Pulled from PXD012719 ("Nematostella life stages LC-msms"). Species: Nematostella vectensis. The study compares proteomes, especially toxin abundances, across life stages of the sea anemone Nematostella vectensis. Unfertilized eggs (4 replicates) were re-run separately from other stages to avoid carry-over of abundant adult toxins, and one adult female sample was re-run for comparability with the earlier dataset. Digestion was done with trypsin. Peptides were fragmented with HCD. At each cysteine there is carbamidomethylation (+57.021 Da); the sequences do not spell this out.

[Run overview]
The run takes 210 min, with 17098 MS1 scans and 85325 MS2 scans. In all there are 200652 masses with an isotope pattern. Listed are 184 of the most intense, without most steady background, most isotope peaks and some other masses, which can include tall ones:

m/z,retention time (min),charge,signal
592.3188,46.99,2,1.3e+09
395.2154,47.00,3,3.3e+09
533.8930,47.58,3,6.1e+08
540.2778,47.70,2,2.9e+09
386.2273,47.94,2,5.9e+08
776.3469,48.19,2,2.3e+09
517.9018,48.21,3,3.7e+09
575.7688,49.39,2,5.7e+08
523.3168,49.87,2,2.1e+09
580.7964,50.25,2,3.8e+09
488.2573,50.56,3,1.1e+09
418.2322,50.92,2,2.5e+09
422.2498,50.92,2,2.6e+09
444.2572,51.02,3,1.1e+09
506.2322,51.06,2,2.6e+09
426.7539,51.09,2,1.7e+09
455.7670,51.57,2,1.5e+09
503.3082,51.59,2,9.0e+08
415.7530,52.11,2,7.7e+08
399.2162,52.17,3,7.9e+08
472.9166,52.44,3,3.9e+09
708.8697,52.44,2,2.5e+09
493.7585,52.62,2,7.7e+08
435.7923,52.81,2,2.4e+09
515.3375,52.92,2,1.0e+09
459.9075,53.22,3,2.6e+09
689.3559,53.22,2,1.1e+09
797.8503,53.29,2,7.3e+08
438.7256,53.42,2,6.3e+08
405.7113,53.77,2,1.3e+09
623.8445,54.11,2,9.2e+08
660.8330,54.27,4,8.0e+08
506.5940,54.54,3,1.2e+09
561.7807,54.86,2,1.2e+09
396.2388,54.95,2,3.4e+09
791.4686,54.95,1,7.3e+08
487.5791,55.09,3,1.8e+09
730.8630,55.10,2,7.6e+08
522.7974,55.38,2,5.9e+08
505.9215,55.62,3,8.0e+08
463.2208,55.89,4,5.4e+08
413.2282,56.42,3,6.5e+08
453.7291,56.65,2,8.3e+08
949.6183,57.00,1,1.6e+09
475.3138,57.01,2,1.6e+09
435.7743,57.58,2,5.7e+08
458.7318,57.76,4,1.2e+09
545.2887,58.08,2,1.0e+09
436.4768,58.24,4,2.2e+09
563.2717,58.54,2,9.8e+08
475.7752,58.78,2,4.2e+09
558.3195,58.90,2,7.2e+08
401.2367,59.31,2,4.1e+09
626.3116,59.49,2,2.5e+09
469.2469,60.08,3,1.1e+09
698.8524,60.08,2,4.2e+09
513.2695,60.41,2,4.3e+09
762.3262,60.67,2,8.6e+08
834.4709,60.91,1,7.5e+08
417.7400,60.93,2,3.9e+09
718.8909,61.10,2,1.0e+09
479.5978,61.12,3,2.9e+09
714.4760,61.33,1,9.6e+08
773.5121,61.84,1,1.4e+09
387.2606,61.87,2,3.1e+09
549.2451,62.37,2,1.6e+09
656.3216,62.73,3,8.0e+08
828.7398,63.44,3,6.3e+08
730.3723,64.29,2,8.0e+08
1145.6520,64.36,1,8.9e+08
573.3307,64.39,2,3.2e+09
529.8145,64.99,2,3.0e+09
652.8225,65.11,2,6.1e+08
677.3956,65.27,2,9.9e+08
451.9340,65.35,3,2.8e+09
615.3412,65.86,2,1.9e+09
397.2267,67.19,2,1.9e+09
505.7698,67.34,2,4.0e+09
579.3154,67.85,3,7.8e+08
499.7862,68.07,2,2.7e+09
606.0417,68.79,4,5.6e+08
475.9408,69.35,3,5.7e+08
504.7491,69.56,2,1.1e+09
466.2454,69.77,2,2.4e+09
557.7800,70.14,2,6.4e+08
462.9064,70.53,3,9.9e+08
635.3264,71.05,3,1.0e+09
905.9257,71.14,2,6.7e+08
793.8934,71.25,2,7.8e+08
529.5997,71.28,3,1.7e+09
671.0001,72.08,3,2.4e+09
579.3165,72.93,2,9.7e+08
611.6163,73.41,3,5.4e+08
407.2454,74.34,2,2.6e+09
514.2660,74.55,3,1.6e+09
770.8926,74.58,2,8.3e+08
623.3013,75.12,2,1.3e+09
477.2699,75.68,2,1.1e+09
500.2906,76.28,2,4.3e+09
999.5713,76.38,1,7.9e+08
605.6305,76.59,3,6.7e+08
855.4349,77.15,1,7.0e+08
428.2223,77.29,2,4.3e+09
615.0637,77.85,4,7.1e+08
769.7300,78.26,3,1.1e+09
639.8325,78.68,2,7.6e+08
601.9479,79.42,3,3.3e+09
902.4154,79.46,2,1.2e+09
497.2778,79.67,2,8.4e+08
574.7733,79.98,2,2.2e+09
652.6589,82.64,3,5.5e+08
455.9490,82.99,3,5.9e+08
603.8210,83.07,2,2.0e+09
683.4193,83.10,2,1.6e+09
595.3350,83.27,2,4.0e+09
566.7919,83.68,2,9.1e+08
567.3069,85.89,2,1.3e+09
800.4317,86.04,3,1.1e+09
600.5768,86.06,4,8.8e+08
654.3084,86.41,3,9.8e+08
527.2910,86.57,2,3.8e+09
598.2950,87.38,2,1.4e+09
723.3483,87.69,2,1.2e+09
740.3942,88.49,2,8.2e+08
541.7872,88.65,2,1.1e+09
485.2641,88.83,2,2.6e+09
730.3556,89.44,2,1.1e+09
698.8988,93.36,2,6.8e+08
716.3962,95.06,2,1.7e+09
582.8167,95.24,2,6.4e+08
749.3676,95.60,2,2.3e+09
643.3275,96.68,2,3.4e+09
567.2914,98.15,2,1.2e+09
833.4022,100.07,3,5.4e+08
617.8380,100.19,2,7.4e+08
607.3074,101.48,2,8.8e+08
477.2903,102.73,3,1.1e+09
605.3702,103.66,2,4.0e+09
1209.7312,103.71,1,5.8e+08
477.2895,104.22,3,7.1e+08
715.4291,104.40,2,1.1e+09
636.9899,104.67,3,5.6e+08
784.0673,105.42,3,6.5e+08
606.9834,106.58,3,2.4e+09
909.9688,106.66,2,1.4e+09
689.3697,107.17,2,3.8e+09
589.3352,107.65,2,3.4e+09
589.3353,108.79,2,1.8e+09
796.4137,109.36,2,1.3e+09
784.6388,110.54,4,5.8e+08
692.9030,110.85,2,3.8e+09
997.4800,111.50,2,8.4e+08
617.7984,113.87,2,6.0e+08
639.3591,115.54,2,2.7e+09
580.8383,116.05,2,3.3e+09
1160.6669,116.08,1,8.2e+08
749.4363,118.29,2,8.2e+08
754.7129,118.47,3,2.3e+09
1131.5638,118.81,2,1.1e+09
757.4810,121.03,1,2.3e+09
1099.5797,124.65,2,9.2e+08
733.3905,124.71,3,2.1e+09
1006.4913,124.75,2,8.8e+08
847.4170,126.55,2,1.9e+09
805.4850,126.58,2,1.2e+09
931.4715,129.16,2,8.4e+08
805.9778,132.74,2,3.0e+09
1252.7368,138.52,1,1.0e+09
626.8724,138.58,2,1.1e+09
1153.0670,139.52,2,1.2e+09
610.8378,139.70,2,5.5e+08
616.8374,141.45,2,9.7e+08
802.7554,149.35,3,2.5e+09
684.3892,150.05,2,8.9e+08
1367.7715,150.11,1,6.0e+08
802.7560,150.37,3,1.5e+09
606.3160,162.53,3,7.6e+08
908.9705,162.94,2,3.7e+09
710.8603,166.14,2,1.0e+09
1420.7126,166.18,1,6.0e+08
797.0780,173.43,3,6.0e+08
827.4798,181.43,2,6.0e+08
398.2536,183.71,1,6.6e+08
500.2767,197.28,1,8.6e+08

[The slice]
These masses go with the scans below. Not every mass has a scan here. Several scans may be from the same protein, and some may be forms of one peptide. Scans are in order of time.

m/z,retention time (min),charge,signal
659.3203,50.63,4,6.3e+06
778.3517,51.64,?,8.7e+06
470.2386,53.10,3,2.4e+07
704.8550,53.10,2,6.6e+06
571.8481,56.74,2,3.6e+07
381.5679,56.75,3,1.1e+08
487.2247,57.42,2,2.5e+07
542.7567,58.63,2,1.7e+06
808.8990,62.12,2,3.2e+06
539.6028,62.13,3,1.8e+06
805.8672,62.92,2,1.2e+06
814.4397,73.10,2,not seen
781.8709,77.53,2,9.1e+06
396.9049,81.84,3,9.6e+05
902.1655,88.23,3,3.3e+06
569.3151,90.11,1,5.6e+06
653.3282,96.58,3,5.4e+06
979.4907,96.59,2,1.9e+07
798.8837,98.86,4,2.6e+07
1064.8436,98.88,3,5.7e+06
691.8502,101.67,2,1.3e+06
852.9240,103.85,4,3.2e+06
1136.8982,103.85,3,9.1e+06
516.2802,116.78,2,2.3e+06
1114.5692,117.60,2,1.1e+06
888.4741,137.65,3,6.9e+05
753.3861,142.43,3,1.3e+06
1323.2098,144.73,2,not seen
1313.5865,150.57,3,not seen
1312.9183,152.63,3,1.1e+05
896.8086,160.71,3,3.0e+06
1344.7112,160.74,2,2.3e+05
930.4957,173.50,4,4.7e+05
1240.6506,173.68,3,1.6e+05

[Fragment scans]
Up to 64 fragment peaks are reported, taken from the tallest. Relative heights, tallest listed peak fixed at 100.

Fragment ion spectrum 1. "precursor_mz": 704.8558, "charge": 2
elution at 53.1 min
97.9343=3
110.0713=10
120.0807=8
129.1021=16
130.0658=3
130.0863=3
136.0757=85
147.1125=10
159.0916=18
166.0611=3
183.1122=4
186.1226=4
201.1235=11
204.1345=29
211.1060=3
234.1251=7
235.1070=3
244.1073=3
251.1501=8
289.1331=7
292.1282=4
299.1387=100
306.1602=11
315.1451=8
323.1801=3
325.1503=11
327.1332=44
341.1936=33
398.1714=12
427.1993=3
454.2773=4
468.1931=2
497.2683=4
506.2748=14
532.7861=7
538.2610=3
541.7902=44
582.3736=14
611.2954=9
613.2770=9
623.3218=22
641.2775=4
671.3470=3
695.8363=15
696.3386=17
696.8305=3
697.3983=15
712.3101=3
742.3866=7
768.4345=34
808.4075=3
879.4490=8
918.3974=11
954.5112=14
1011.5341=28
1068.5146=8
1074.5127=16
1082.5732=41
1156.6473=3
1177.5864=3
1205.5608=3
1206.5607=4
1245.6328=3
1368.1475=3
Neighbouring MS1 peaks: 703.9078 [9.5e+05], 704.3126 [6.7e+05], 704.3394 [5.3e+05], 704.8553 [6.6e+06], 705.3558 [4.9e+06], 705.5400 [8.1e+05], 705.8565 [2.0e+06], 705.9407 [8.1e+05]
Interpreted peaks:
ion	m/z
y_1	147.1125
y_2	204.1345
y_3	341.1936
y_4	454.2773
y_5	582.3736
y_6	697.3983
y_7	768.4345
y_8	954.5112
y_9	1011.5341
y_9 2+	506.2748
y_10	1082.5732
y_10 2+	541.7902
y_11	1245.6328
y_11 2+	623.3218
b_2	327.1332
b_3	398.1714
b_5	641.2775
b_6	712.3101
b_9	1068.5146
b_10	1205.5608
y_1-H2O	129.1021
y_1-NH3	130.0863
y_2-H2O	186.1226
y_3-H2O	323.1801
y_9-H2O 2+	497.2683
y_10-H2O 2+	532.7861
a_2	299.1387
a_5	613.2770
parent-NH3 2+	696.3386
internal-YA	235.1070
internal-GW	244.1073
internal-IH	251.1501
internal-YAG	292.1282
internal-AGW	315.1451
immonium H	110.0713
immonium Y	136.0757
immonium W	159.0916
b_10 iso1	1206.5607
Best candidate: YYAGWADKIHGK - secure, 99%
Source protein: Aldehyde dehydrogenase domain-containing protein (NEMVEDRAFT_v1g179476, A7RLS5)

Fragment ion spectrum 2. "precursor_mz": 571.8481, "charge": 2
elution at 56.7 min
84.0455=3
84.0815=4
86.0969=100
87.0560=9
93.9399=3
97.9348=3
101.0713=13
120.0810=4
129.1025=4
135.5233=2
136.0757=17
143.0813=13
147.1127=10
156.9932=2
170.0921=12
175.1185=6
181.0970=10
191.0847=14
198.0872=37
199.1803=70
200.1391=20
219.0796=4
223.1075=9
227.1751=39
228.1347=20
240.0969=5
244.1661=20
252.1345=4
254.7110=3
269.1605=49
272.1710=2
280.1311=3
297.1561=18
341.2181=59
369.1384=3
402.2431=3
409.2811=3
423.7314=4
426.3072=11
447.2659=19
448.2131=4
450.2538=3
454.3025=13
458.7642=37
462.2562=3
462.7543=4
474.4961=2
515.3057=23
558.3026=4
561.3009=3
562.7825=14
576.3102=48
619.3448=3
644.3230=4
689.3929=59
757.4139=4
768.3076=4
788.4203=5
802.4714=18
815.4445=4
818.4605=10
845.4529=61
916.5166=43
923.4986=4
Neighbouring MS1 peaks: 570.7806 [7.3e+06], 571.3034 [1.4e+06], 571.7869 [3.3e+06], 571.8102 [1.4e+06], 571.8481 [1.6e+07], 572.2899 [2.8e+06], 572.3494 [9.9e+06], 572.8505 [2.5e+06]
Interpreted peaks:
ion	m/z
y_1	147.1127
y_4	447.2659
y_5	576.3102
y_6	689.3929
y_7	802.4714
y_8	916.5166
y_8 2+	458.7642
y_9 2+	515.3057
b_2	227.1751
b_3	341.2181
b_4	454.3025
y_1-H2O	129.1025
y_5-H2O	558.3026
y_8-NH3 2+	450.2538
a_2	199.1803
a_4	426.3072
internal-LN-CO	200.1391
internal-LN	228.1347
immonium E-H2O	84.0455
immonium K-NH3	84.0815
immonium L/I	86.0969
immonium N	87.0560
Best candidate: ILNLIESGRK - secure, 99%
Source protein: Aldehyde dehydrogenase domain-containing protein (NEMVEDRAFT_v1g179476, A7RLS5)

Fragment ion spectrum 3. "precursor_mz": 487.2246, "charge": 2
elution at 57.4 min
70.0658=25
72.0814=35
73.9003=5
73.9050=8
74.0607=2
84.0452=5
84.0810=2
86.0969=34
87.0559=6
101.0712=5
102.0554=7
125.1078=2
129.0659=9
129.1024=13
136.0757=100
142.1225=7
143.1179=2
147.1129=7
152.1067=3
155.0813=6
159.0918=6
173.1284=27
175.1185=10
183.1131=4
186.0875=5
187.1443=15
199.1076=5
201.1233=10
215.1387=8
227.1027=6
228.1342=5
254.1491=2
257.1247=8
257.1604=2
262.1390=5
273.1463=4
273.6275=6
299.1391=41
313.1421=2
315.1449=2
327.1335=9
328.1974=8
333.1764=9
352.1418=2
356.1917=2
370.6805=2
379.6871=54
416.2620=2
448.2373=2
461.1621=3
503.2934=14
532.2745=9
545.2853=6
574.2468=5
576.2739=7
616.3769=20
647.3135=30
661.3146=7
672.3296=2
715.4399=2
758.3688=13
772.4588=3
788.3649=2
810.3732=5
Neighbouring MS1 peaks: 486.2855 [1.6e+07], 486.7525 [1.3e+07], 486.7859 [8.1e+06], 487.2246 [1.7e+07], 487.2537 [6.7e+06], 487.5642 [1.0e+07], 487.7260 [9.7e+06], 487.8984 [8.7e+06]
Compared with scan 1, the neutral mass is about 435.26 Da lighter. The peaks in common include scan 1's b_2 and y_1. Shifted by that mass: scan 1's y_6 to 262.1390 (y_2 here), y_7 to 333.1764 (y_3 here), y_9 to 576.2739 (y_5 here), y_10 to 647.3135 (y_6 here), y_11 to 810.3732 (y_7 here).
Interpreted peaks:
ion	m/z
y_1	147.1129
y_2	262.1390
y_3	333.1764
y_5	576.2739
y_6	647.3135
y_7	810.3732
b_2	327.1335
y_1-H2O	129.1024
a_2	299.1391
internal-AGW	315.1449
immonium K-NH3	84.0810
immonium Y	136.0757
immonium W	159.0918
Best candidate: YYAGWADK - secure, 99%
Source protein: Aldehyde dehydrogenase domain-containing protein (NEMVEDRAFT_v1g179476, A7RLS5)

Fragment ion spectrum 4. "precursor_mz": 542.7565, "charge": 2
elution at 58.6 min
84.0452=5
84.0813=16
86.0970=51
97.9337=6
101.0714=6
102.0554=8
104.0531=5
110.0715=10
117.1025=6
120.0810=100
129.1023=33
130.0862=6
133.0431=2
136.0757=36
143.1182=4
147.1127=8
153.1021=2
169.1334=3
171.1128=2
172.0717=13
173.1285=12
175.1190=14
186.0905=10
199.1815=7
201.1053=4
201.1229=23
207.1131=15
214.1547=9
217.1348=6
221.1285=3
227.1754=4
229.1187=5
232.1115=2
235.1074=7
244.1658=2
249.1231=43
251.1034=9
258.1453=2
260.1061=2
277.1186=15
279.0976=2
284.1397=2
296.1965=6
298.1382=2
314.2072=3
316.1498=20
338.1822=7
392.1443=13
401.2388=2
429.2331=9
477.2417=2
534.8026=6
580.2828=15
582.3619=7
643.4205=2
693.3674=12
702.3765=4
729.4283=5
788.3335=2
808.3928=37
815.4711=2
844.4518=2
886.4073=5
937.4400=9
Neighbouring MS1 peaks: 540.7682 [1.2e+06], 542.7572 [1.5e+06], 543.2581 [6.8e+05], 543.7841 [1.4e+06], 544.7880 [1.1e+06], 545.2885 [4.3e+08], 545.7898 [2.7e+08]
Interpreted peaks:
ion	m/z
y_1	175.1190
y_2	338.1822
y_4	580.2828
y_5	693.3674
y_6	808.3928
y_7	937.4400
b_2	277.1186
b_3	392.1443
a_2	249.1231
internal-DI-CO	201.1229
internal-DI	229.1187
immonium E-H2O	84.0452
immonium L/I	86.0970
immonium Q	101.0714
immonium E	102.0554
immonium F	120.0810
immonium Y	136.0757
Best candidate: FEDINQYR - secure, 99%
Source protein: small monomeric GTPase (NEMVEDRAFT_v1g247341, A7STP5)

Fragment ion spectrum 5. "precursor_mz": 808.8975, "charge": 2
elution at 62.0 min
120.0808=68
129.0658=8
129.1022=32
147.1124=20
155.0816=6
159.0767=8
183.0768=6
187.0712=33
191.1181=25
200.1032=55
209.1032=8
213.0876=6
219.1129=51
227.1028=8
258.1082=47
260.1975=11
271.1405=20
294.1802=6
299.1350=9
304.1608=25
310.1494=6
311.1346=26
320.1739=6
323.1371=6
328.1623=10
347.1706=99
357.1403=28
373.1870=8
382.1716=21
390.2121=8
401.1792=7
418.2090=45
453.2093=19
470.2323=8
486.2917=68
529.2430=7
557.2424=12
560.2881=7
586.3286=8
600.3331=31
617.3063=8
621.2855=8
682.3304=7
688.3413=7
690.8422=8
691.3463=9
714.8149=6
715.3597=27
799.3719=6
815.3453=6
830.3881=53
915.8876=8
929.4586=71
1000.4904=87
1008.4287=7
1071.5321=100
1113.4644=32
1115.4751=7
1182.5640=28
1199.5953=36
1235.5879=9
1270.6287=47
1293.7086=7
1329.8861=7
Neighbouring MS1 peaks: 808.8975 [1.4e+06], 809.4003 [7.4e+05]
Interpreted peaks:
ion	m/z
y_1	147.1124
y_2	260.1975
y_4	486.2917
y_5	600.3331
y_6	715.3597
y_7	830.3881
y_8	929.4586
y_9	1000.4904
y_10	1071.5321
y_11	1199.5953
y_12	1270.6287
b_2	219.1129
b_3	347.1706
b_4	418.2090
b_6	617.3063
b_7	688.3413
y_1-H2O	129.1022
y_11-NH3	1182.5640
y_13-H2O 2+	690.8422
b_4-NH3	401.1792
b_5-NH3	529.2430
a_2	191.1181
a_4	390.2121
internal-AQ	200.1032
internal-PE	227.1028
internal-AQA	271.1405
internal-QAQ	328.1623
immonium F	120.0808
y_13-H2O 2+ iso1	691.3463
Best candidate: FAQAQAAVDDNPEIK - secure, 99%
Source protein: Aldehyde dehydrogenase domain-containing protein (NEMVEDRAFT_v1g179476, A7RLS5)

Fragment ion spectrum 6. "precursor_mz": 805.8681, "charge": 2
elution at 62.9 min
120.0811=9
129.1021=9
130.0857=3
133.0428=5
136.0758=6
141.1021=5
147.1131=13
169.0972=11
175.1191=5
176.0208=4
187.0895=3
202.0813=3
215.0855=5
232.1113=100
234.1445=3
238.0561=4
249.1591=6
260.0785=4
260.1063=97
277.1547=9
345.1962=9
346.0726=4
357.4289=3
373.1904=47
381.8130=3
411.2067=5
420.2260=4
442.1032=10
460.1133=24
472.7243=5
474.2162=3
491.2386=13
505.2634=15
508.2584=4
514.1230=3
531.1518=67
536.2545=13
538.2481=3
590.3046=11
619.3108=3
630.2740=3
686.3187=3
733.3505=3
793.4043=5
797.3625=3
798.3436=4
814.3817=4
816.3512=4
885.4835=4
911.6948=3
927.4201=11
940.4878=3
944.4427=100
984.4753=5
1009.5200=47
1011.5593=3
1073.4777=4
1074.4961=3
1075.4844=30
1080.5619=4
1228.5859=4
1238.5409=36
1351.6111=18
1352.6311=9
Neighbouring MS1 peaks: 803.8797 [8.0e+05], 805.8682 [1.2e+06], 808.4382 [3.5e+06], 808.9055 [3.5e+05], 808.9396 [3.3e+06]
Interpreted peaks:
ion	m/z
y_1	147.1131
y_5	619.3108
y_6	733.3505
y_8	944.4427
y_8 2+	472.7243
y_9	1075.4844
y_9 2+	538.2481
y_10	1238.5409
b_2	260.1063
b_3	373.1904
b_4	536.2545
y_1-H2O	129.1021
y_1-NH3	130.0857
y_4-NH3	474.2162
y_8-NH3	927.4201
a_1	133.0428
a_2	232.1113
a_3	345.1962
a_4	508.2584
parent-NH3 2+	797.3625
internal-IY-CO	249.1591
internal-IY	277.1547
immonium Y	136.0758
Best candidate: CVIYMPNNQSQEK - secure, 99%
Source protein: Cysteine synthase 1 (NEMVEDRAFT_v1g118014, A7SH12)

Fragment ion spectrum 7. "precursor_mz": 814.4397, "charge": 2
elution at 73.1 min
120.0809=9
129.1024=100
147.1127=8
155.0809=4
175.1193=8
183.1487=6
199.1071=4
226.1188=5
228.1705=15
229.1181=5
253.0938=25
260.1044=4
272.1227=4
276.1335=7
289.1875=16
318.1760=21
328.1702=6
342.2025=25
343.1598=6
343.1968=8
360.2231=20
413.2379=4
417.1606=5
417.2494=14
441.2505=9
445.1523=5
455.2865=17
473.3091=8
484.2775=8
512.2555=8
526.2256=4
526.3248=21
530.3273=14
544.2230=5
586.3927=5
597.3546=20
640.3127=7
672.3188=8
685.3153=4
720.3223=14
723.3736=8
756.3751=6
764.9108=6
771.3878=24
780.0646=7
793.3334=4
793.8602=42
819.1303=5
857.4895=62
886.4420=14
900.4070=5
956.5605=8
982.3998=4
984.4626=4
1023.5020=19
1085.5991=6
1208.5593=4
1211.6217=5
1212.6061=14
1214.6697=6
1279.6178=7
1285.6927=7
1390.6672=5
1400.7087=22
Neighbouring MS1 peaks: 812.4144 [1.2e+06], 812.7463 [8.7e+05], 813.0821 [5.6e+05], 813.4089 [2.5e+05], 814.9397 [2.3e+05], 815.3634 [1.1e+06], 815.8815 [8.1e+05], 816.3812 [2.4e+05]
Interpreted peaks:
ion	m/z
y_1	147.1127
y_3	318.1760
y_4	417.2494
y_5	530.3273
y_8	857.4895
y_9	956.5605
y_10	1085.5991
y_12	1285.6927
y_13	1400.7087
y_14 2+	764.9108
b_2	228.1705
b_3	343.1968
b_6	672.3188
b_7	771.3878
b_11	1211.6217
y_1-H2O	129.1024
internal-VPM	328.1702
internal-PMVL	441.2505
Best candidate: VKDAEEVPMVLVGNK - secure, 99%
Source protein: small monomeric GTPase (NEMVEDRAFT_v1g247341, A7STP5)

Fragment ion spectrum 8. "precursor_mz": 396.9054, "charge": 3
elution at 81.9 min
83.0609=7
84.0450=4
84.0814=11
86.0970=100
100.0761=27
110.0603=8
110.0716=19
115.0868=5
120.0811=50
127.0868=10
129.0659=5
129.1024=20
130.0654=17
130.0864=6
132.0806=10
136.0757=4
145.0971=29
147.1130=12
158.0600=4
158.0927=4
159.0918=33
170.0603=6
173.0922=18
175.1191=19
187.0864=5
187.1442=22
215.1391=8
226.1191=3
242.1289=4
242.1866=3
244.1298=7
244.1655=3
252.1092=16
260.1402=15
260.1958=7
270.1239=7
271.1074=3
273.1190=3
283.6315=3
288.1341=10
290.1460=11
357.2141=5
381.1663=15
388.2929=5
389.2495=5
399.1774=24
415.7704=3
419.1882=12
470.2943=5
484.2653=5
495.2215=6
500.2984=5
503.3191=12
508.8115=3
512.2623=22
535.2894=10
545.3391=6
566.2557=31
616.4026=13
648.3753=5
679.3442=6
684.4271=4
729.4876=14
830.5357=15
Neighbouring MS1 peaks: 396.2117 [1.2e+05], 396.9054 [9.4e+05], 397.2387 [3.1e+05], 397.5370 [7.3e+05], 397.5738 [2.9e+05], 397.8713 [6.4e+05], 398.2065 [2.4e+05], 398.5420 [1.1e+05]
Interpreted peaks:
ion	m/z
y_1	147.1130
y_2	260.1958
y_3	388.2929
y_4	503.3191
y_5	616.4026
y_6	729.4876
y_7	830.5357
y_7 2+	415.7704
y_8 2+	508.8115
b_2	173.0922
y_1-H2O	129.1024
y_1-NH3	130.0864
y_2-H2O	242.1866
y_8-NH3 2+	500.2984
a_2	145.0971
internal-IDK	357.2141
internal-LIDK	470.2943
immonium K-NH3	84.0814
immonium L/I	86.0970
immonium W	159.0918
Best candidate: ATWTLIDKLK - secure, 99%
Source protein: Caspase recruitment domain-containing protein (NEMVEDRAFT_v1g203090, A7RWA1)

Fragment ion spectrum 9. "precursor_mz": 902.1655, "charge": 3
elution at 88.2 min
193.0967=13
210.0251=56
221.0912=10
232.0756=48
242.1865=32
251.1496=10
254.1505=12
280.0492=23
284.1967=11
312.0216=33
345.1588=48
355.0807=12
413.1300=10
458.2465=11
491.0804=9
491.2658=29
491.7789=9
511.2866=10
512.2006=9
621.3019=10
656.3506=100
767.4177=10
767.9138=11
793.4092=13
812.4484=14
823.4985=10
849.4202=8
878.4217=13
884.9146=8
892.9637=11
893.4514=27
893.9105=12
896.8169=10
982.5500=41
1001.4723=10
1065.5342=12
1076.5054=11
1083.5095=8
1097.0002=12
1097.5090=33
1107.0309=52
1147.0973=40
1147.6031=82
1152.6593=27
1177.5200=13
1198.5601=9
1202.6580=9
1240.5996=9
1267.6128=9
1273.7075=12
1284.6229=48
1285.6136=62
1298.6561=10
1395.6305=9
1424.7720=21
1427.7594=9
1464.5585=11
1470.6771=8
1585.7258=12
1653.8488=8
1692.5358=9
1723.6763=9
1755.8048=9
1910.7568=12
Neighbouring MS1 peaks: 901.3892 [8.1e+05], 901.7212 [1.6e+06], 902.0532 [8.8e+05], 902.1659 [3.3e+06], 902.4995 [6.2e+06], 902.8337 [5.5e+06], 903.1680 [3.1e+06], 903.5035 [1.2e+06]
Interpreted peaks:
ion	m/z
y_4	491.2658
y_7	812.4484
y_9	982.5500
y_9 2+	491.7789
y_11	1152.6593
y_14	1424.7720
y_17	1653.8488
y_24 2+	1147.0973
b_3	284.1967
b_9	823.4985
y_25-NH3 2+	1202.6580
b_17-H2O 2+	767.9138
y_24 2+ iso1	1147.6031
Best candidate: GLLKPGGTVVEGTAGNTGIGLAHICLAK - probable, 90%
Source protein: Cysteine synthase 1 (NEMVEDRAFT_v1g118014, A7SH12)

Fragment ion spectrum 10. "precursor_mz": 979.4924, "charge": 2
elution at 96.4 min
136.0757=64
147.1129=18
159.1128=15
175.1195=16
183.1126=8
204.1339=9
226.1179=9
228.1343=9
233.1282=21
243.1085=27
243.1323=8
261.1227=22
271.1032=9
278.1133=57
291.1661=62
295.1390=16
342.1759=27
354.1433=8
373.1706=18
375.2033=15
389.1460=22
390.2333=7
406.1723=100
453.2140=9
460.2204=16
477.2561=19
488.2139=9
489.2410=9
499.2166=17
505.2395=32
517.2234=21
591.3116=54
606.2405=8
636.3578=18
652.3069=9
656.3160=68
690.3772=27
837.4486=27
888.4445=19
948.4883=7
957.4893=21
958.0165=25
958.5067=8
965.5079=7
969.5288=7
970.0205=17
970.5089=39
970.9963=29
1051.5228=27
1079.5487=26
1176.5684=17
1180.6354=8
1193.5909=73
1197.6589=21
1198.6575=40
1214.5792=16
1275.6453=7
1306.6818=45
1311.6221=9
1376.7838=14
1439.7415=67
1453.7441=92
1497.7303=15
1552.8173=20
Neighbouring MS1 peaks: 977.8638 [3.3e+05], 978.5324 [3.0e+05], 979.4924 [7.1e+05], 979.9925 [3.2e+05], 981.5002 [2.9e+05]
Interpreted peaks:
ion	m/z
y_1	147.1129
y_2	204.1339
y_3	291.1661
y_4	390.2333
y_6	591.3116
y_7	690.3772
y_8	837.4486
y_9	965.5079
y_10	1079.5487
y_11	1193.5909
y_12	1306.6818
y_13	1453.7441
y_14	1552.8173
b_2	278.1133
b_3	406.1723
b_4	505.2395
b_5	652.3069
y_9-NH3	948.4883
y_11-NH3	1176.5684
b_3-NH3	389.1460
b_4-NH3	488.2139
internal-QV	228.1343
internal-NQ	243.1085
internal-NQV	342.1759
internal-QVF	375.2033
immonium Y	136.0757
Best candidate: YNQVFINNQFVNSVSGK - secure, 99%
Source protein: Aldehyde dehydrogenase domain-containing protein (NEMVEDRAFT_v1g179476, A7RLS5)

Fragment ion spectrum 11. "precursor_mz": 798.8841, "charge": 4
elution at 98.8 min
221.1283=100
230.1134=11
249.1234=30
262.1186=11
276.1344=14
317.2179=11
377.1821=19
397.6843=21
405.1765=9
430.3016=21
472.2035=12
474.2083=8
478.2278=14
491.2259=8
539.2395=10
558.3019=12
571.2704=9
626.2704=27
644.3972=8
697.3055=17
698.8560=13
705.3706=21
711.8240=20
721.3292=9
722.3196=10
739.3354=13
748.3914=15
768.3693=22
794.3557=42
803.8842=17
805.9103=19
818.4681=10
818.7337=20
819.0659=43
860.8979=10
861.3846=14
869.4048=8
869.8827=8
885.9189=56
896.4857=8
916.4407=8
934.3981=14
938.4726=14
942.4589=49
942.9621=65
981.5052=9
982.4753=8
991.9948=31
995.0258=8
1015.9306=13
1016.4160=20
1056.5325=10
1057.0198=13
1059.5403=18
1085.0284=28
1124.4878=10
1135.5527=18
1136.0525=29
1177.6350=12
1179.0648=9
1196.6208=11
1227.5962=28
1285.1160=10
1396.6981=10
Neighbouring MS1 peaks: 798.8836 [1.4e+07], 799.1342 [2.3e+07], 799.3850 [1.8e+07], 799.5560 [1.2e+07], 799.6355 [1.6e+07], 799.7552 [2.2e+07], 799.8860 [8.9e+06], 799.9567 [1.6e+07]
Interpreted peaks:
ion	m/z
y_3	317.2179
y_4	430.3016
y_6	644.3972
y_8	896.4857
y_11	1196.6208
y_13	1396.6981
y_13 2+	698.8560
y_14 2+	748.3914
y_15 2+	805.9103
y_16 2+	885.9189
y_17 2+	942.4589
y_18 2+	991.9948
y_20 2+	1085.0284
y_21 2+	1135.5527
y_22 2+	1179.0648
y_23 2+	1227.5962
y_23 3+	818.7337
b_2	249.1234
b_3	377.1821
b_4	478.2278
b_6	739.3354
b_6-H2O	721.3292
b_6-NH3	722.3196
a_2	221.1283
internal-QT	230.1134
internal-FN	262.1186
internal-FQ	276.1344
internal-PSTGE	472.2035
internal-QTFN	491.2259
internal-PSTGEV	571.2704
y_23 3+ iso1	819.0659
y_17 2+ iso1	942.9621
y_21 2+ iso1	1136.0525
Best candidate: TFQTFNPSTGEVICDVAEGDKHDVDIAVK - secure, 99%
Source protein: Aldehyde dehydrogenase domain-containing protein (NEMVEDRAFT_v1g179476, A7RLS5)

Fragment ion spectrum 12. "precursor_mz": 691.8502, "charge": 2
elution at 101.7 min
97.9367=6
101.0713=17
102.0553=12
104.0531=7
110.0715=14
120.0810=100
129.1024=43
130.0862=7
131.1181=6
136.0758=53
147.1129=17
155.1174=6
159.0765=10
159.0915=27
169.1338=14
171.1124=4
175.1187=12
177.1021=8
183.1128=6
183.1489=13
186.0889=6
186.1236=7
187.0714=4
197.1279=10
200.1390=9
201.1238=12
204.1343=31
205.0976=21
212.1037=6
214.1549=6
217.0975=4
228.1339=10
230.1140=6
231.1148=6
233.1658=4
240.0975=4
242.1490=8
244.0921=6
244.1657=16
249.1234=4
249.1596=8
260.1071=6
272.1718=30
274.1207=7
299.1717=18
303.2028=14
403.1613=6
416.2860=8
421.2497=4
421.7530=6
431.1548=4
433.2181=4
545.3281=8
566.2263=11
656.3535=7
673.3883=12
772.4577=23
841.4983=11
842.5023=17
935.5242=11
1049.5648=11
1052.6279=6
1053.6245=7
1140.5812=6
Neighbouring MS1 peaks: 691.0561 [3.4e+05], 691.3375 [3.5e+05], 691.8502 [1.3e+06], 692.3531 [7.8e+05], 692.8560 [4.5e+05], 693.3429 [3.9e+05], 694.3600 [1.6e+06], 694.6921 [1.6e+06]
Interpreted peaks:
ion	m/z
y_1	147.1129
y_2	204.1343
y_3	303.2028
y_4	416.2860
y_5	545.3281
y_6	673.3883
y_7	772.4577
y_8	935.5242
y_9	1049.5648
b_2	205.0976
y_1-H2O	129.1024
y_1-NH3	130.0862
y_2-H2O	186.1236
b_4-NH3	431.1548
a_2	177.1021
internal-GE-CO	159.0765
internal-GE	187.0714
internal-VQ-CO	200.1390
internal-VQ	228.1339
internal-EN	244.0921
immonium Q	101.0713
immonium E	102.0553
immonium F	120.0810
immonium Y	136.0758
Best candidate: FGENYVQELVGK - secure, 99%
Source protein: Pyridoxal phosphate homeostasis protein (NEMVEDRAFT_v1g178404, A7RIJ0)

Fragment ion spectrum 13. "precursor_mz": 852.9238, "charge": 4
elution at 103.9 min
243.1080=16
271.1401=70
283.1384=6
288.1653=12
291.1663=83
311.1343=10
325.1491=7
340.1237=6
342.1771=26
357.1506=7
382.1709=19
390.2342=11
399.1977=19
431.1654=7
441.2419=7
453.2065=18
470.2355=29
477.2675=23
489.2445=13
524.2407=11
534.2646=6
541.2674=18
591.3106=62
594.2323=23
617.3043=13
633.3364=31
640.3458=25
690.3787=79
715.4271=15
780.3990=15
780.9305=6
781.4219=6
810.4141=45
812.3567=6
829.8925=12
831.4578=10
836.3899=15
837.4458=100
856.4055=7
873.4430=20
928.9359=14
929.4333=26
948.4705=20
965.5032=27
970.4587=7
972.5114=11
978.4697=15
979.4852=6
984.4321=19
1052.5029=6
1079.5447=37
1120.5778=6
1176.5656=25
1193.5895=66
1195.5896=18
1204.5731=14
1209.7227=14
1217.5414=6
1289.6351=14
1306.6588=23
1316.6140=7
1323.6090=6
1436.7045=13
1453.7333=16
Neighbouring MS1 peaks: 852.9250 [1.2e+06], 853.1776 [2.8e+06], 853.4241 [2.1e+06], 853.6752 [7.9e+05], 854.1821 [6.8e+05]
Compared with scan 10, this peptide measures about 1450.70 Da heavier. The peaks in common include scan 10's y_6, y_7, y_8, y_9, y_10, y_11, y_12 and y_13.
Interpreted peaks:
ion	m/z
y_3	291.1663
y_4	390.2342
y_5	477.2675
y_6	591.3106
y_7	690.3787
y_8	837.4458
y_9	965.5032
y_10	1079.5447
y_11	1193.5895
y_12	1306.6588
y_13	1453.7333
y_17 2+	979.4852
b_3	271.1401
b_4	399.1977
b_5	470.2355
b_6	541.2674
b_7	640.3458
b_10	984.4321
b_13	1323.6090
b_17 2+	928.9359
b_18 2+	978.4697
y_9-NH3	948.4705
y_11-NH3	1176.5656
y_12-NH3	1289.6351
y_13-NH3	1436.7045
b_4-NH3	382.1709
b_5-NH3	453.2065
b_6-NH3	524.2407
b_16-NH3 2+	856.4055
internal-NQ	243.1080
internal-NQV	342.1771
internal-NNQ	357.1506
internal-NQVF	489.2445
internal-KYNQ	534.2646
b_17 2+ iso1	929.4333
Best candidate: AQAQAAVDDNPEIKYNQVFINNQFVNSVSGK - secure, 99%
Source protein: Aldehyde dehydrogenase domain-containing protein (NEMVEDRAFT_v1g179476, A7RLS5)

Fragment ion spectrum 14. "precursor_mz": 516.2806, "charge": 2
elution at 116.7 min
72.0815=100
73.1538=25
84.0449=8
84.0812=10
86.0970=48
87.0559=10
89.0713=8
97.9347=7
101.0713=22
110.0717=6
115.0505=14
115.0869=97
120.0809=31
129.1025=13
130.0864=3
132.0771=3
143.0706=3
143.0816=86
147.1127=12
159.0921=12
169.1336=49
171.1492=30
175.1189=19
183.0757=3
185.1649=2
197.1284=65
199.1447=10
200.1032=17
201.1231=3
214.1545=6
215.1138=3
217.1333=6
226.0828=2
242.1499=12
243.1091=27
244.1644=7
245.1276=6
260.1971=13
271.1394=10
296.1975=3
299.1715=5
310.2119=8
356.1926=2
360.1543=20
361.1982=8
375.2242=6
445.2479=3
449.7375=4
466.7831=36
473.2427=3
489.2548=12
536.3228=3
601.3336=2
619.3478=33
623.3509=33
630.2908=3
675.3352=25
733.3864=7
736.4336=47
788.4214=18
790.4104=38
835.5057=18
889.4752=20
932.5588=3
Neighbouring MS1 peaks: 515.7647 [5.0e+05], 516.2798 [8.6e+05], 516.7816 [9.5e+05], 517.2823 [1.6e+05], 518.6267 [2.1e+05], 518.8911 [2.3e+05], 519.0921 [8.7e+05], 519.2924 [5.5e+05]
Interpreted peaks:
ion	m/z
y_1	147.1127
y_2	260.1971
y_3	375.2242
y_5	619.3478
y_6	733.3864
y_7	790.4104
y_8	889.4752
y_8 2+	445.2479
b_1	143.0816
b_2	242.1499
b_3	299.1715
y_1-H2O	129.1025
y_1-NH3	130.0864
y_5-H2O	601.3336
a_1	115.0869
a_2	214.1545
internal-PF-CO	217.1333
internal-PF	245.1276
internal-VGN	271.1394
internal-PFD	360.1543
internal-PFDL	473.2427
immonium V	72.0815
immonium K-NH3	84.0812
immonium L/I	86.0970
immonium N	87.0559
immonium F	120.0809
Best candidate: [Carbamyl]-VVGNPFDLK - probable, 85%; other - outside chance, 15%
Source protein: Aldehyde dehydrogenase domain-containing protein (NEMVEDRAFT_v1g179476, A7RLS5)

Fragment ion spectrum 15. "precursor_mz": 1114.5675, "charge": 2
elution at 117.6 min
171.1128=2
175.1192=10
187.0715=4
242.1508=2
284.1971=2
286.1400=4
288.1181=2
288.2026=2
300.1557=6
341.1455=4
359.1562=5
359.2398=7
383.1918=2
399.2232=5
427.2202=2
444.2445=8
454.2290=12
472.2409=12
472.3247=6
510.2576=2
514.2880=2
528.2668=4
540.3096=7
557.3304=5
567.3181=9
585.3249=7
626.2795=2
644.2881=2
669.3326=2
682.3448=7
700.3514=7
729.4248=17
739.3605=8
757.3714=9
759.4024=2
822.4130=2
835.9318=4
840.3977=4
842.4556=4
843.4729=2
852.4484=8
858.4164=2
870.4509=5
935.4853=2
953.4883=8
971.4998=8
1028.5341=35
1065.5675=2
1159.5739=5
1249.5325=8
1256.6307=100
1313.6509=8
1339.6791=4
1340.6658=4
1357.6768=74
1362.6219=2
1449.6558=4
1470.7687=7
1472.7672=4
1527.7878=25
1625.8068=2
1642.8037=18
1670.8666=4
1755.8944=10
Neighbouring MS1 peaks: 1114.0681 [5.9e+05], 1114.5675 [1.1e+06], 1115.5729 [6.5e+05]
Interpreted peaks:
ion	m/z
y_1	175.1192
y_2	288.2026
y_3	359.2398
y_4	472.3247
y_6	729.4248
y_9	1028.5341
y_10	1159.5739
y_11	1256.6307
y_12	1357.6768
y_13	1470.7687
y_14	1527.7878
y_15	1642.8037
y_16	1755.8944
b_4	359.1562
b_5	472.2409
b_6	585.3249
b_7	700.3514
b_8	757.3714
b_9	870.4509
b_10	971.4998
y_12-H2O	1339.6791
b_4-H2O	341.1455
b_5-H2O	454.2290
b_6-H2O	567.3181
b_7-H2O	682.3448
b_8-H2O	739.3605
b_9-H2O	852.4484
b_10-H2O	953.4883
a_5	444.2445
a_6	557.3304
a_9	842.4556
internal-GL	171.1128
internal-EG	187.0715
internal-GLL	284.1971
internal-LDG	286.1400
internal-TEG	288.1181
internal-EGL	300.1557
internal-GLLD	399.2232
Best candidate: ATEGLLDGITPMPSDQELALR with an M+1 precursor - secure, 99%
Source protein: CCR4-NOT transcription complex subunit 1 (NEMVEDRAFT_v1g90783, A7RRG5)

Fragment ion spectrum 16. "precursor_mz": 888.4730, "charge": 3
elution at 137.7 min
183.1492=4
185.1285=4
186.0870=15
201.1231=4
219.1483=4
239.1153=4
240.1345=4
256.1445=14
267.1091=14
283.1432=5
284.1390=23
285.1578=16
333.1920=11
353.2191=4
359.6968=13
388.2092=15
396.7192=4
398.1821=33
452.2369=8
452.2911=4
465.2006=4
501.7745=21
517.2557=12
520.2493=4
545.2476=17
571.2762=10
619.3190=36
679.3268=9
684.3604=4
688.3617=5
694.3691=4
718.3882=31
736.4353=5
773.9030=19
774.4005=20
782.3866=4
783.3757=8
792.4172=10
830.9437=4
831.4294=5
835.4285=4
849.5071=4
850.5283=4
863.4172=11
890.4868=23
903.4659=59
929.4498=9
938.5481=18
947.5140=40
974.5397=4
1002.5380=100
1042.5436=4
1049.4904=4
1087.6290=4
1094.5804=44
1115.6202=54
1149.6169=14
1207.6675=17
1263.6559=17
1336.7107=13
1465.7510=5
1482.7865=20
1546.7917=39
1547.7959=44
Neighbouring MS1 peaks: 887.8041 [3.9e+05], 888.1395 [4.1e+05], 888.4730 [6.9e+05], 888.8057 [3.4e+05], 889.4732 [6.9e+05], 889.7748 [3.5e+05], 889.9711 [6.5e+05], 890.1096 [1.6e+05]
Interpreted peaks:
ion	m/z
y_2	333.1920
y_5	679.3268
y_6	792.4172
y_9	1149.6169
y_10	1263.6559
y_12	1546.7917
y_12 2+	773.9030
b_2	267.1091
b_5	520.2493
b_6	619.3190
b_7	718.3882
b_7 2+	359.6968
b_8 2+	388.2092
b_9	903.4659
b_9 2+	452.2369
b_10	1002.5380
b_10 2+	501.7745
b_11	1115.6202
y_8-CH4SO	938.5481
y_12-CH4SO	1482.7865
a_2	239.1153
a_10	974.5397
a_11	1087.6290
internal-GQ	186.0870
internal-PW-CO	256.1445
internal-PW	284.1390
internal-VGQ	285.1578
internal-PVGV	353.2191
internal-PWN	398.1821
internal-PWNF	545.2476
y_12 2+ iso1	774.4005
y_12 iso1	1547.7959
Best candidate: HEPVGVVGQVIPWNFPLLM[Oxidation]QAWK with an M+2 precursor - secure, 99%
Source protein: Aldehyde dehydrogenase domain-containing protein (NEMVEDRAFT_v1g179476, A7RLS5)

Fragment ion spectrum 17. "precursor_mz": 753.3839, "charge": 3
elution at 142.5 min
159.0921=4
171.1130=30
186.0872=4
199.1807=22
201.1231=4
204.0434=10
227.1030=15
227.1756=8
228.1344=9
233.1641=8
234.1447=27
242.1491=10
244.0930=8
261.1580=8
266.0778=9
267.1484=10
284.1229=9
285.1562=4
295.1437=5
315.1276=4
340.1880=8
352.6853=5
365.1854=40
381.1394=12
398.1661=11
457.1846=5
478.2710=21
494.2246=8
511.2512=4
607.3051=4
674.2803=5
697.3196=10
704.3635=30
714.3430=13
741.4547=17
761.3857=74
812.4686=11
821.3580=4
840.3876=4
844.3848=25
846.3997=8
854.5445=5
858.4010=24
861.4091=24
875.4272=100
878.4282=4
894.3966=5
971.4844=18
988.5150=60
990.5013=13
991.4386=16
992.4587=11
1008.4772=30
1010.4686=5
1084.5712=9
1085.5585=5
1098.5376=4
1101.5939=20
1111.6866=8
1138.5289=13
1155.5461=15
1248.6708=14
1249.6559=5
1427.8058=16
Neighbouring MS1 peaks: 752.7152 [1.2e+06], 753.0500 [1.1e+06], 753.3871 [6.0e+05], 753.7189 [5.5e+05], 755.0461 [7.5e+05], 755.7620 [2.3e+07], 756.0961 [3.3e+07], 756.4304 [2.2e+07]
Interpreted peaks: -
Best candidate: unidentified

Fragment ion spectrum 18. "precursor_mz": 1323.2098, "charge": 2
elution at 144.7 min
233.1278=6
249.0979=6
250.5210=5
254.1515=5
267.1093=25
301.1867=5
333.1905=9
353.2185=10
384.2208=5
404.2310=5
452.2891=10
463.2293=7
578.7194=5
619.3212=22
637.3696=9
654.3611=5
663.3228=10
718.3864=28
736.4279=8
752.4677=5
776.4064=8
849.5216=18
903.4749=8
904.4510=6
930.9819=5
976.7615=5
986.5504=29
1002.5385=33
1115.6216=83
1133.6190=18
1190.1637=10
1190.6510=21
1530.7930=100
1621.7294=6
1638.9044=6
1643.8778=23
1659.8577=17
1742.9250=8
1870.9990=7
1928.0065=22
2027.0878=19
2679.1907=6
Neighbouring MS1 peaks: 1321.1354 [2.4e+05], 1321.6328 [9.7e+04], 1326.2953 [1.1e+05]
Interpreted peaks:
ion	m/z
y_2	333.1905
y_3	404.2310
y_5	663.3228
y_6	776.4064
y_8	986.5504
y_9	1133.6190
y_12	1530.7930
y_13	1643.8778
y_14	1742.9250
y_15	1870.9990
y_16	1928.0065
y_17	2027.0878
y_21 2+	1190.1637
b_2	267.1093
b_4	463.2293
b_6	619.3212
b_7	718.3864
b_9	903.4749
b_10	1002.5385
b_11	1115.6216
b_15	1659.8577
b_2-H2O	249.0979
internal-PVG	254.1515
internal-PVGV	353.2185
internal-PVGVV	452.2891
internal-PLLMQA	654.3611
Best candidate: HEPVGVVGQVIPWNFPLLMQAWK - secure, 99%
Source protein: Aldehyde dehydrogenase domain-containing protein (NEMVEDRAFT_v1g179476, A7RLS5)

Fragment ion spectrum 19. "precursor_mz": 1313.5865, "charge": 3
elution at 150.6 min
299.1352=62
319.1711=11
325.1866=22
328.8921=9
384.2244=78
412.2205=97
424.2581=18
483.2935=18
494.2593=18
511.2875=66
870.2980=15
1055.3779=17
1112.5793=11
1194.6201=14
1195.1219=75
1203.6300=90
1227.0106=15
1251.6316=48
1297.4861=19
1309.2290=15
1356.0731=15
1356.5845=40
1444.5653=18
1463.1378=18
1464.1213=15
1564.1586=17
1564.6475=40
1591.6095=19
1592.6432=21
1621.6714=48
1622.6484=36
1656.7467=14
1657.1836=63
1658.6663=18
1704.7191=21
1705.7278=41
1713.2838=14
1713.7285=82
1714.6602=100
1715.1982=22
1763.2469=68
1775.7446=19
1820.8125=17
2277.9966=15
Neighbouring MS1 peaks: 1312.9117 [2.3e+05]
Interpreted peaks:
ion	m/z
y_3	319.1711
y_7	870.2980
y_9	1055.3779
y_11	1297.4861
y_12	1444.5653
y_13	1591.6095
y_14	1704.7191
y_15	1775.7446
b_3	299.1352
b_4	412.2205
b_5	511.2875
b_5-NH3	494.2593
a_4	384.2244
a_5	483.2935
internal-PNI	325.1866
internal-PNIV	424.2581
y_14 iso1	1705.7278
Best candidate: SPNIVLADSDVDFAVDMSHFALFFNQGQCCCAGSR with an M+3 precursor - favoured, 80%; SPNIVLADSDVDFAVDMSHFALFFN[Deamidated]QGQCCCAGSR with an M+2 precursor - outside chance, 5%; other - outside chance, 15%
Source protein: Aldehyde dehydrogenase domain-containing protein (NEMVEDRAFT_v1g179476, A7RLS5)

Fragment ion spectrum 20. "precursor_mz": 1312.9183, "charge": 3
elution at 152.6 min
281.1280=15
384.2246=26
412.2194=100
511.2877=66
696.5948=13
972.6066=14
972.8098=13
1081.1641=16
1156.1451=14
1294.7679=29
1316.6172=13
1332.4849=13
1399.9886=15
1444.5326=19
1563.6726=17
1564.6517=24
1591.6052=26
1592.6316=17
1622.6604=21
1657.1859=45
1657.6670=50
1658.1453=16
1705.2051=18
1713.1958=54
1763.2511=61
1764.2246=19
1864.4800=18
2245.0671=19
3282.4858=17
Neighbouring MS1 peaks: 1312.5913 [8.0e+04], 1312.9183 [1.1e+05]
Interpreted peaks:
ion	m/z
y_12	1444.5326
y_13	1591.6052
y_27 2+	1563.6726
y_30 2+	1713.1958
b_4	412.2194
b_5	511.2877
b_3-H2O	281.1280
a_4	384.2246
Best candidate: SPNIVLADSDVDFAVDMSHFALFFNQGQCCCAGSR with an M+1 precursor - uncertain, 60%; other - uncertain, 40%
Source protein: Aldehyde dehydrogenase domain-containing protein (NEMVEDRAFT_v1g179476, A7RLS5), if the peptide is right

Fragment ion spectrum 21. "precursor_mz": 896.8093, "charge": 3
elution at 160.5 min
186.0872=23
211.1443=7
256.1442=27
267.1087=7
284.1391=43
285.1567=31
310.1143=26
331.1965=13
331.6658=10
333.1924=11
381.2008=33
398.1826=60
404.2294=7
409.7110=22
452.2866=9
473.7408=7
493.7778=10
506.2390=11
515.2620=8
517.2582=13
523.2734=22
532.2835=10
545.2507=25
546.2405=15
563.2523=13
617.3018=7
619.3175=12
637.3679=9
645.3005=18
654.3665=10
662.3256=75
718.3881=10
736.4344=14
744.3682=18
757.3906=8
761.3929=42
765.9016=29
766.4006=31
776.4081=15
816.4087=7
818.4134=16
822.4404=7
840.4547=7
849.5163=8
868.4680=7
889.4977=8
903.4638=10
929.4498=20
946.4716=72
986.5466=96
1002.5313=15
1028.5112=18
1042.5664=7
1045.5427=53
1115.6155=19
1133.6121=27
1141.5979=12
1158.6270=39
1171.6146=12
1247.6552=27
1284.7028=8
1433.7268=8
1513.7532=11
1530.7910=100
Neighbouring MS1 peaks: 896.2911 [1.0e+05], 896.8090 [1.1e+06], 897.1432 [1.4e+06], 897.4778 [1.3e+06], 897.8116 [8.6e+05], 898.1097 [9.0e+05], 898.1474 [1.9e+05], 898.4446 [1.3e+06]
Against scan 18, this peptide measures about 43.00 Da heavier. Shared peaks include scan 18's y_2, y_3, y_6, y_8, y_9 and y_12. Moved by the same mass: that scan's b_2 to 310.1143, b_4 to 506.2390, b_6 to 662.3256, b_7 to 761.3929, b_9 to 946.4716.
Interpreted peaks:
ion	m/z
y_2	333.1924
y_3	404.2294
y_4	532.2835
y_6	776.4081
y_7	889.4977
y_8	986.5466
y_8 2+	493.7778
y_9	1133.6121
y_10	1247.6552
y_11	1433.7268
y_12	1530.7910
y_12 2+	765.9016
y_13 2+	822.4404
b_2	310.1143
b_4	506.2390
b_5	563.2523
b_6	662.3256
b_6 2+	331.6658
b_7	761.3929
b_7 2+	381.2008
b_8	818.4134
b_8 2+	409.7110
b_9	946.4716
b_9 2+	473.7408
b_10	1045.5427
b_10 2+	523.2734
b_11	1158.6270
y_4-NH3	515.2620
y_12-NH3	1513.7532
y_12-NH3 2+	757.3906
b_5-H2O	545.2507
b_9-NH3	929.4498
b_10-NH3	1028.5112
b_11-NH3	1141.5979
internal-GQ	186.0872
internal-IP	211.1443
internal-PW-CO	256.1442
internal-PW	284.1391
internal-VGQ	285.1567
internal-PWN	398.1826
internal-PVGVV	452.2866
internal-PLLMQA	654.3665
y_12 2+ iso1	766.4006
Best candidate: [Carbamyl]-HEPVGVVGQVIPWNFPLLMQAWK - probable, 85%; other - outside chance, 15%
Source protein: Aldehyde dehydrogenase domain-containing protein (NEMVEDRAFT_v1g179476, A7RLS5)

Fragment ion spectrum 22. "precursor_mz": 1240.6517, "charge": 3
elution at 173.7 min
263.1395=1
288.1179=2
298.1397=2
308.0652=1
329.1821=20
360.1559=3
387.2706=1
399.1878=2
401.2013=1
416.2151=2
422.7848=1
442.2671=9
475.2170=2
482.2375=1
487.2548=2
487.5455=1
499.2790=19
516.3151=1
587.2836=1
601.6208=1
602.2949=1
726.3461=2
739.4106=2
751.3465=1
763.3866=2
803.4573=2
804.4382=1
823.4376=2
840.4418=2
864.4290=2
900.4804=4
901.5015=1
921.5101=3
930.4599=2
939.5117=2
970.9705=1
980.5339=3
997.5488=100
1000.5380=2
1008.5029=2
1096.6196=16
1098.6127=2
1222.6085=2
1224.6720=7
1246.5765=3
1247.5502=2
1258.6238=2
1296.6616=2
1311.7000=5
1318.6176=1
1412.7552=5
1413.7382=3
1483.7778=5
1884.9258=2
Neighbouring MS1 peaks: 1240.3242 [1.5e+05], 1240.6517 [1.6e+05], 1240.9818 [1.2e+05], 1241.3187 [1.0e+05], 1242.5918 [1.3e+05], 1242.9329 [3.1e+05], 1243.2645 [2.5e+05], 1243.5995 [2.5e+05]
Interpreted peaks:
ion	m/z
y_3	387.2706
y_4	516.3151
y_7	803.4573
y_8	900.4804
y_9	997.5488
y_9 2+	499.2790
y_10	1096.6196
y_11	1224.6720
y_12	1311.7000
y_13	1412.7552
y_14	1483.7778
b_3	329.1821
b_4	442.2671
b_7	739.4106
b_8	840.4418
b_9	939.5117
b_12	1258.6238
y_9-NH3	980.5339
b_9-H2O	921.5101
internal-VY	263.1395
internal-PAE	298.1397
internal-MVE	360.1559
internal-PAET	399.1878
internal-AETV	401.2013
internal-TSQV	416.2151
Best candidate: SIQLPAETVSTMLSCLQVYLATSQVPPGMVEVIR with an M+2 precursor - probable, 90%
Source protein: CCR4-NOT transcription complex subunit 1 (NEMVEDRAFT_v1g90783, A7RRG5)

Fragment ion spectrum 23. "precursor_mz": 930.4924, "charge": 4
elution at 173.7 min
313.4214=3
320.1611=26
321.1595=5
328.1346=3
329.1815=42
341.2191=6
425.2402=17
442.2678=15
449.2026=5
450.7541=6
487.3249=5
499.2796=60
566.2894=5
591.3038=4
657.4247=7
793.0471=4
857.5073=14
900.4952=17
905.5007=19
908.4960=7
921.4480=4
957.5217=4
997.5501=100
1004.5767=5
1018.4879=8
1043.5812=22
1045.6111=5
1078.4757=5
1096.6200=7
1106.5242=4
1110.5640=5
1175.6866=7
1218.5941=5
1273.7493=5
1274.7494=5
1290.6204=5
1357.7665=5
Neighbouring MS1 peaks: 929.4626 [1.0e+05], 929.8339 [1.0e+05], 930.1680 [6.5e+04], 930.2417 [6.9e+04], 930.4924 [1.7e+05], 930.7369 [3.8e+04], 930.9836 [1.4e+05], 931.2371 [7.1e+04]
Interpreted peaks:
ion	m/z
y_8	900.4952
y_8 2+	450.7541
y_9	997.5501
y_9 2+	499.2796
y_10	1096.6200
b_3	329.1815
b_4	442.2678
b_4-NH3	425.2402
b_11-NH3	1110.5640
internal-LQV	341.2191
Best candidate: SIQLPAETVSTMLSCLQVYLATSQVPPGMVEVIR with an M+1 precursor - uncertain, 60%; other - uncertain, 40%
Source protein: CCR4-NOT transcription complex subunit 1 (NEMVEDRAFT_v1g90783, A7RRG5), if the peptide is right

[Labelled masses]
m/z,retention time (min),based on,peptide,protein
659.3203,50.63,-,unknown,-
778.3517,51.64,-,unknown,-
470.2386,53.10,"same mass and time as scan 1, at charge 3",YYAGWADKIHGK,Aldehyde dehydrogenase domain-containing protein (A7RLS5)
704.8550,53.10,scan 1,YYAGWADKIHGK,Aldehyde dehydrogenase domain-containing protein (A7RLS5)
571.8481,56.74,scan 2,ILNLIESGRK,Aldehyde dehydrogenase domain-containing protein (A7RLS5)
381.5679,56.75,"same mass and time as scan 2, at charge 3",ILNLIESGRK,Aldehyde dehydrogenase domain-containing protein (A7RLS5)
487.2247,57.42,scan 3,YYAGWADK,Aldehyde dehydrogenase domain-containing protein (A7RLS5)
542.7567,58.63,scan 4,FEDINQYR,small monomeric GTPase (A7STP5)
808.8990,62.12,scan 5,FAQAQAAVDDNPEIK,Aldehyde dehydrogenase domain-containing protein (A7RLS5)
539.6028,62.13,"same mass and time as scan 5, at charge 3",FAQAQAAVDDNPEIK,Aldehyde dehydrogenase domain-containing protein (A7RLS5)
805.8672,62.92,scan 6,CVIYMPNNQSQEK,Cysteine synthase 1 (A7SH12)
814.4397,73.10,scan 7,VKDAEEVPMVLVGNK,small monomeric GTPase (A7STP5)
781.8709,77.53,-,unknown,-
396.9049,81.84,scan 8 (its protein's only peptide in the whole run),ATWTLIDKLK,Caspase recruitment domain-containing protein (A7RWA1) (rests on one peptide)
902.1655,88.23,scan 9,GLLKPGGTVVEGTAGNTGIGLAHICLAK,Cysteine synthase 1 (A7SH12)
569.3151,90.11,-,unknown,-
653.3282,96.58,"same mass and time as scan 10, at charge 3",YNQVFINNQFVNSVSGK,Aldehyde dehydrogenase domain-containing protein (A7RLS5)
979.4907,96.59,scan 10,YNQVFINNQFVNSVSGK,Aldehyde dehydrogenase domain-containing protein (A7RLS5)
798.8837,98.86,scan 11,TFQTFNPSTGEVICDVAEGDKHDVDIAVK,Aldehyde dehydrogenase domain-containing protein (A7RLS5)
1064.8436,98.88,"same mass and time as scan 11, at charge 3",TFQTFNPSTGEVICDVAEGDKHDVDIAVK,Aldehyde dehydrogenase domain-containing protein (A7RLS5)
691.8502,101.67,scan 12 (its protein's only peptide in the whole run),FGENYVQELVGK,Pyridoxal phosphate homeostasis protein (A7RIJ0) (rests on one peptide)
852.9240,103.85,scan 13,AQAQAAVDDNPEIKYNQVFINNQFVNSVSGK,Aldehyde dehydrogenase domain-containing protein (A7RLS5)
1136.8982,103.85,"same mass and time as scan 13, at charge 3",AQAQAAVDDNPEIKYNQVFINNQFVNSVSGK,Aldehyde dehydrogenase domain-containing protein (A7RLS5)
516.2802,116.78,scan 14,[Carbamyl]-VVGNPFDLK,Aldehyde dehydrogenase domain-containing protein (A7RLS5)
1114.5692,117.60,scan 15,ATEGLLDGITPMPSDQELALR with an M+1 precursor,CCR4-NOT transcription complex subunit 1 (A7RRG5)
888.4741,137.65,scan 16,HEPVGVVGQVIPWNFPLLM[Oxidation]QAWK with an M+2 precursor,Aldehyde dehydrogenase domain-containing protein (A7RLS5)
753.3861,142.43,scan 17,unknown,-
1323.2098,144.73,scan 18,HEPVGVVGQVIPWNFPLLMQAWK,Aldehyde dehydrogenase domain-containing protein (A7RLS5)
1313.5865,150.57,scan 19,SPNIVLADSDVDFAVDMSHFALFFNQGQCCCAGSR with an M+3 precursor (uncertain),Aldehyde dehydrogenase domain-containing protein (A7RLS5)
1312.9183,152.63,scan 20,SPNIVLADSDVDFAVDMSHFALFFNQGQCCCAGSR with an M+1 precursor (uncertain),"Aldehyde dehydrogenase domain-containing protein (A7RLS5), if the peptide is right"
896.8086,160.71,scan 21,[Carbamyl]-HEPVGVVGQVIPWNFPLLMQAWK,Aldehyde dehydrogenase domain-containing protein (A7RLS5)
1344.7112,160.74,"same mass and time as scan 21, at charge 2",[Carbamyl]-HEPVGVVGQVIPWNFPLLMQAWK,Aldehyde dehydrogenase domain-containing protein (A7RLS5)
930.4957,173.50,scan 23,SIQLPAETVSTMLSCLQVYLATSQVPPGMVEVIR with an M+1 precursor (uncertain),"CCR4-NOT transcription complex subunit 1 (A7RRG5), if the peptide is right"
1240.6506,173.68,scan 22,SIQLPAETVSTMLSCLQVYLATSQVPPGMVEVIR with an M+2 precursor,CCR4-NOT transcription complex subunit 1 (A7RRG5)

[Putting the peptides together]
- Scans 1, 2, 3, 5, 10, 11, 13, 14, 16, 18, 19 and 21: 10 peptides of Aldehyde dehydrogenase domain-containing protein (NEMVEDRAFT_v1g179476, A7RLS5). These scans cover residues 27-87, 154-165, 179-201, 296-330, 353-361 and 376-385 of its 523 residues. Scan 20 may belong here too.
- Scans 4 and 7: 2 peptides of small monomeric GTPase (NEMVEDRAFT_v1g247341, A7STP5). These scans cover residues 90-97 and 103-117 of its 185 residues.
- Scans 6 and 9: 2 peptides of Cysteine synthase 1 (NEMVEDRAFT_v1g118014, A7SH12). These scans cover residues 55-82 and 86-98 of its 206 residues.
- Scans 15 and 22: 2 peptides of CCR4-NOT transcription complex subunit 1 (NEMVEDRAFT_v1g90783, A7RRG5). These scans cover residues 636-669 and 1647-1667 of its 2363 residues. Scan 23 may belong here too.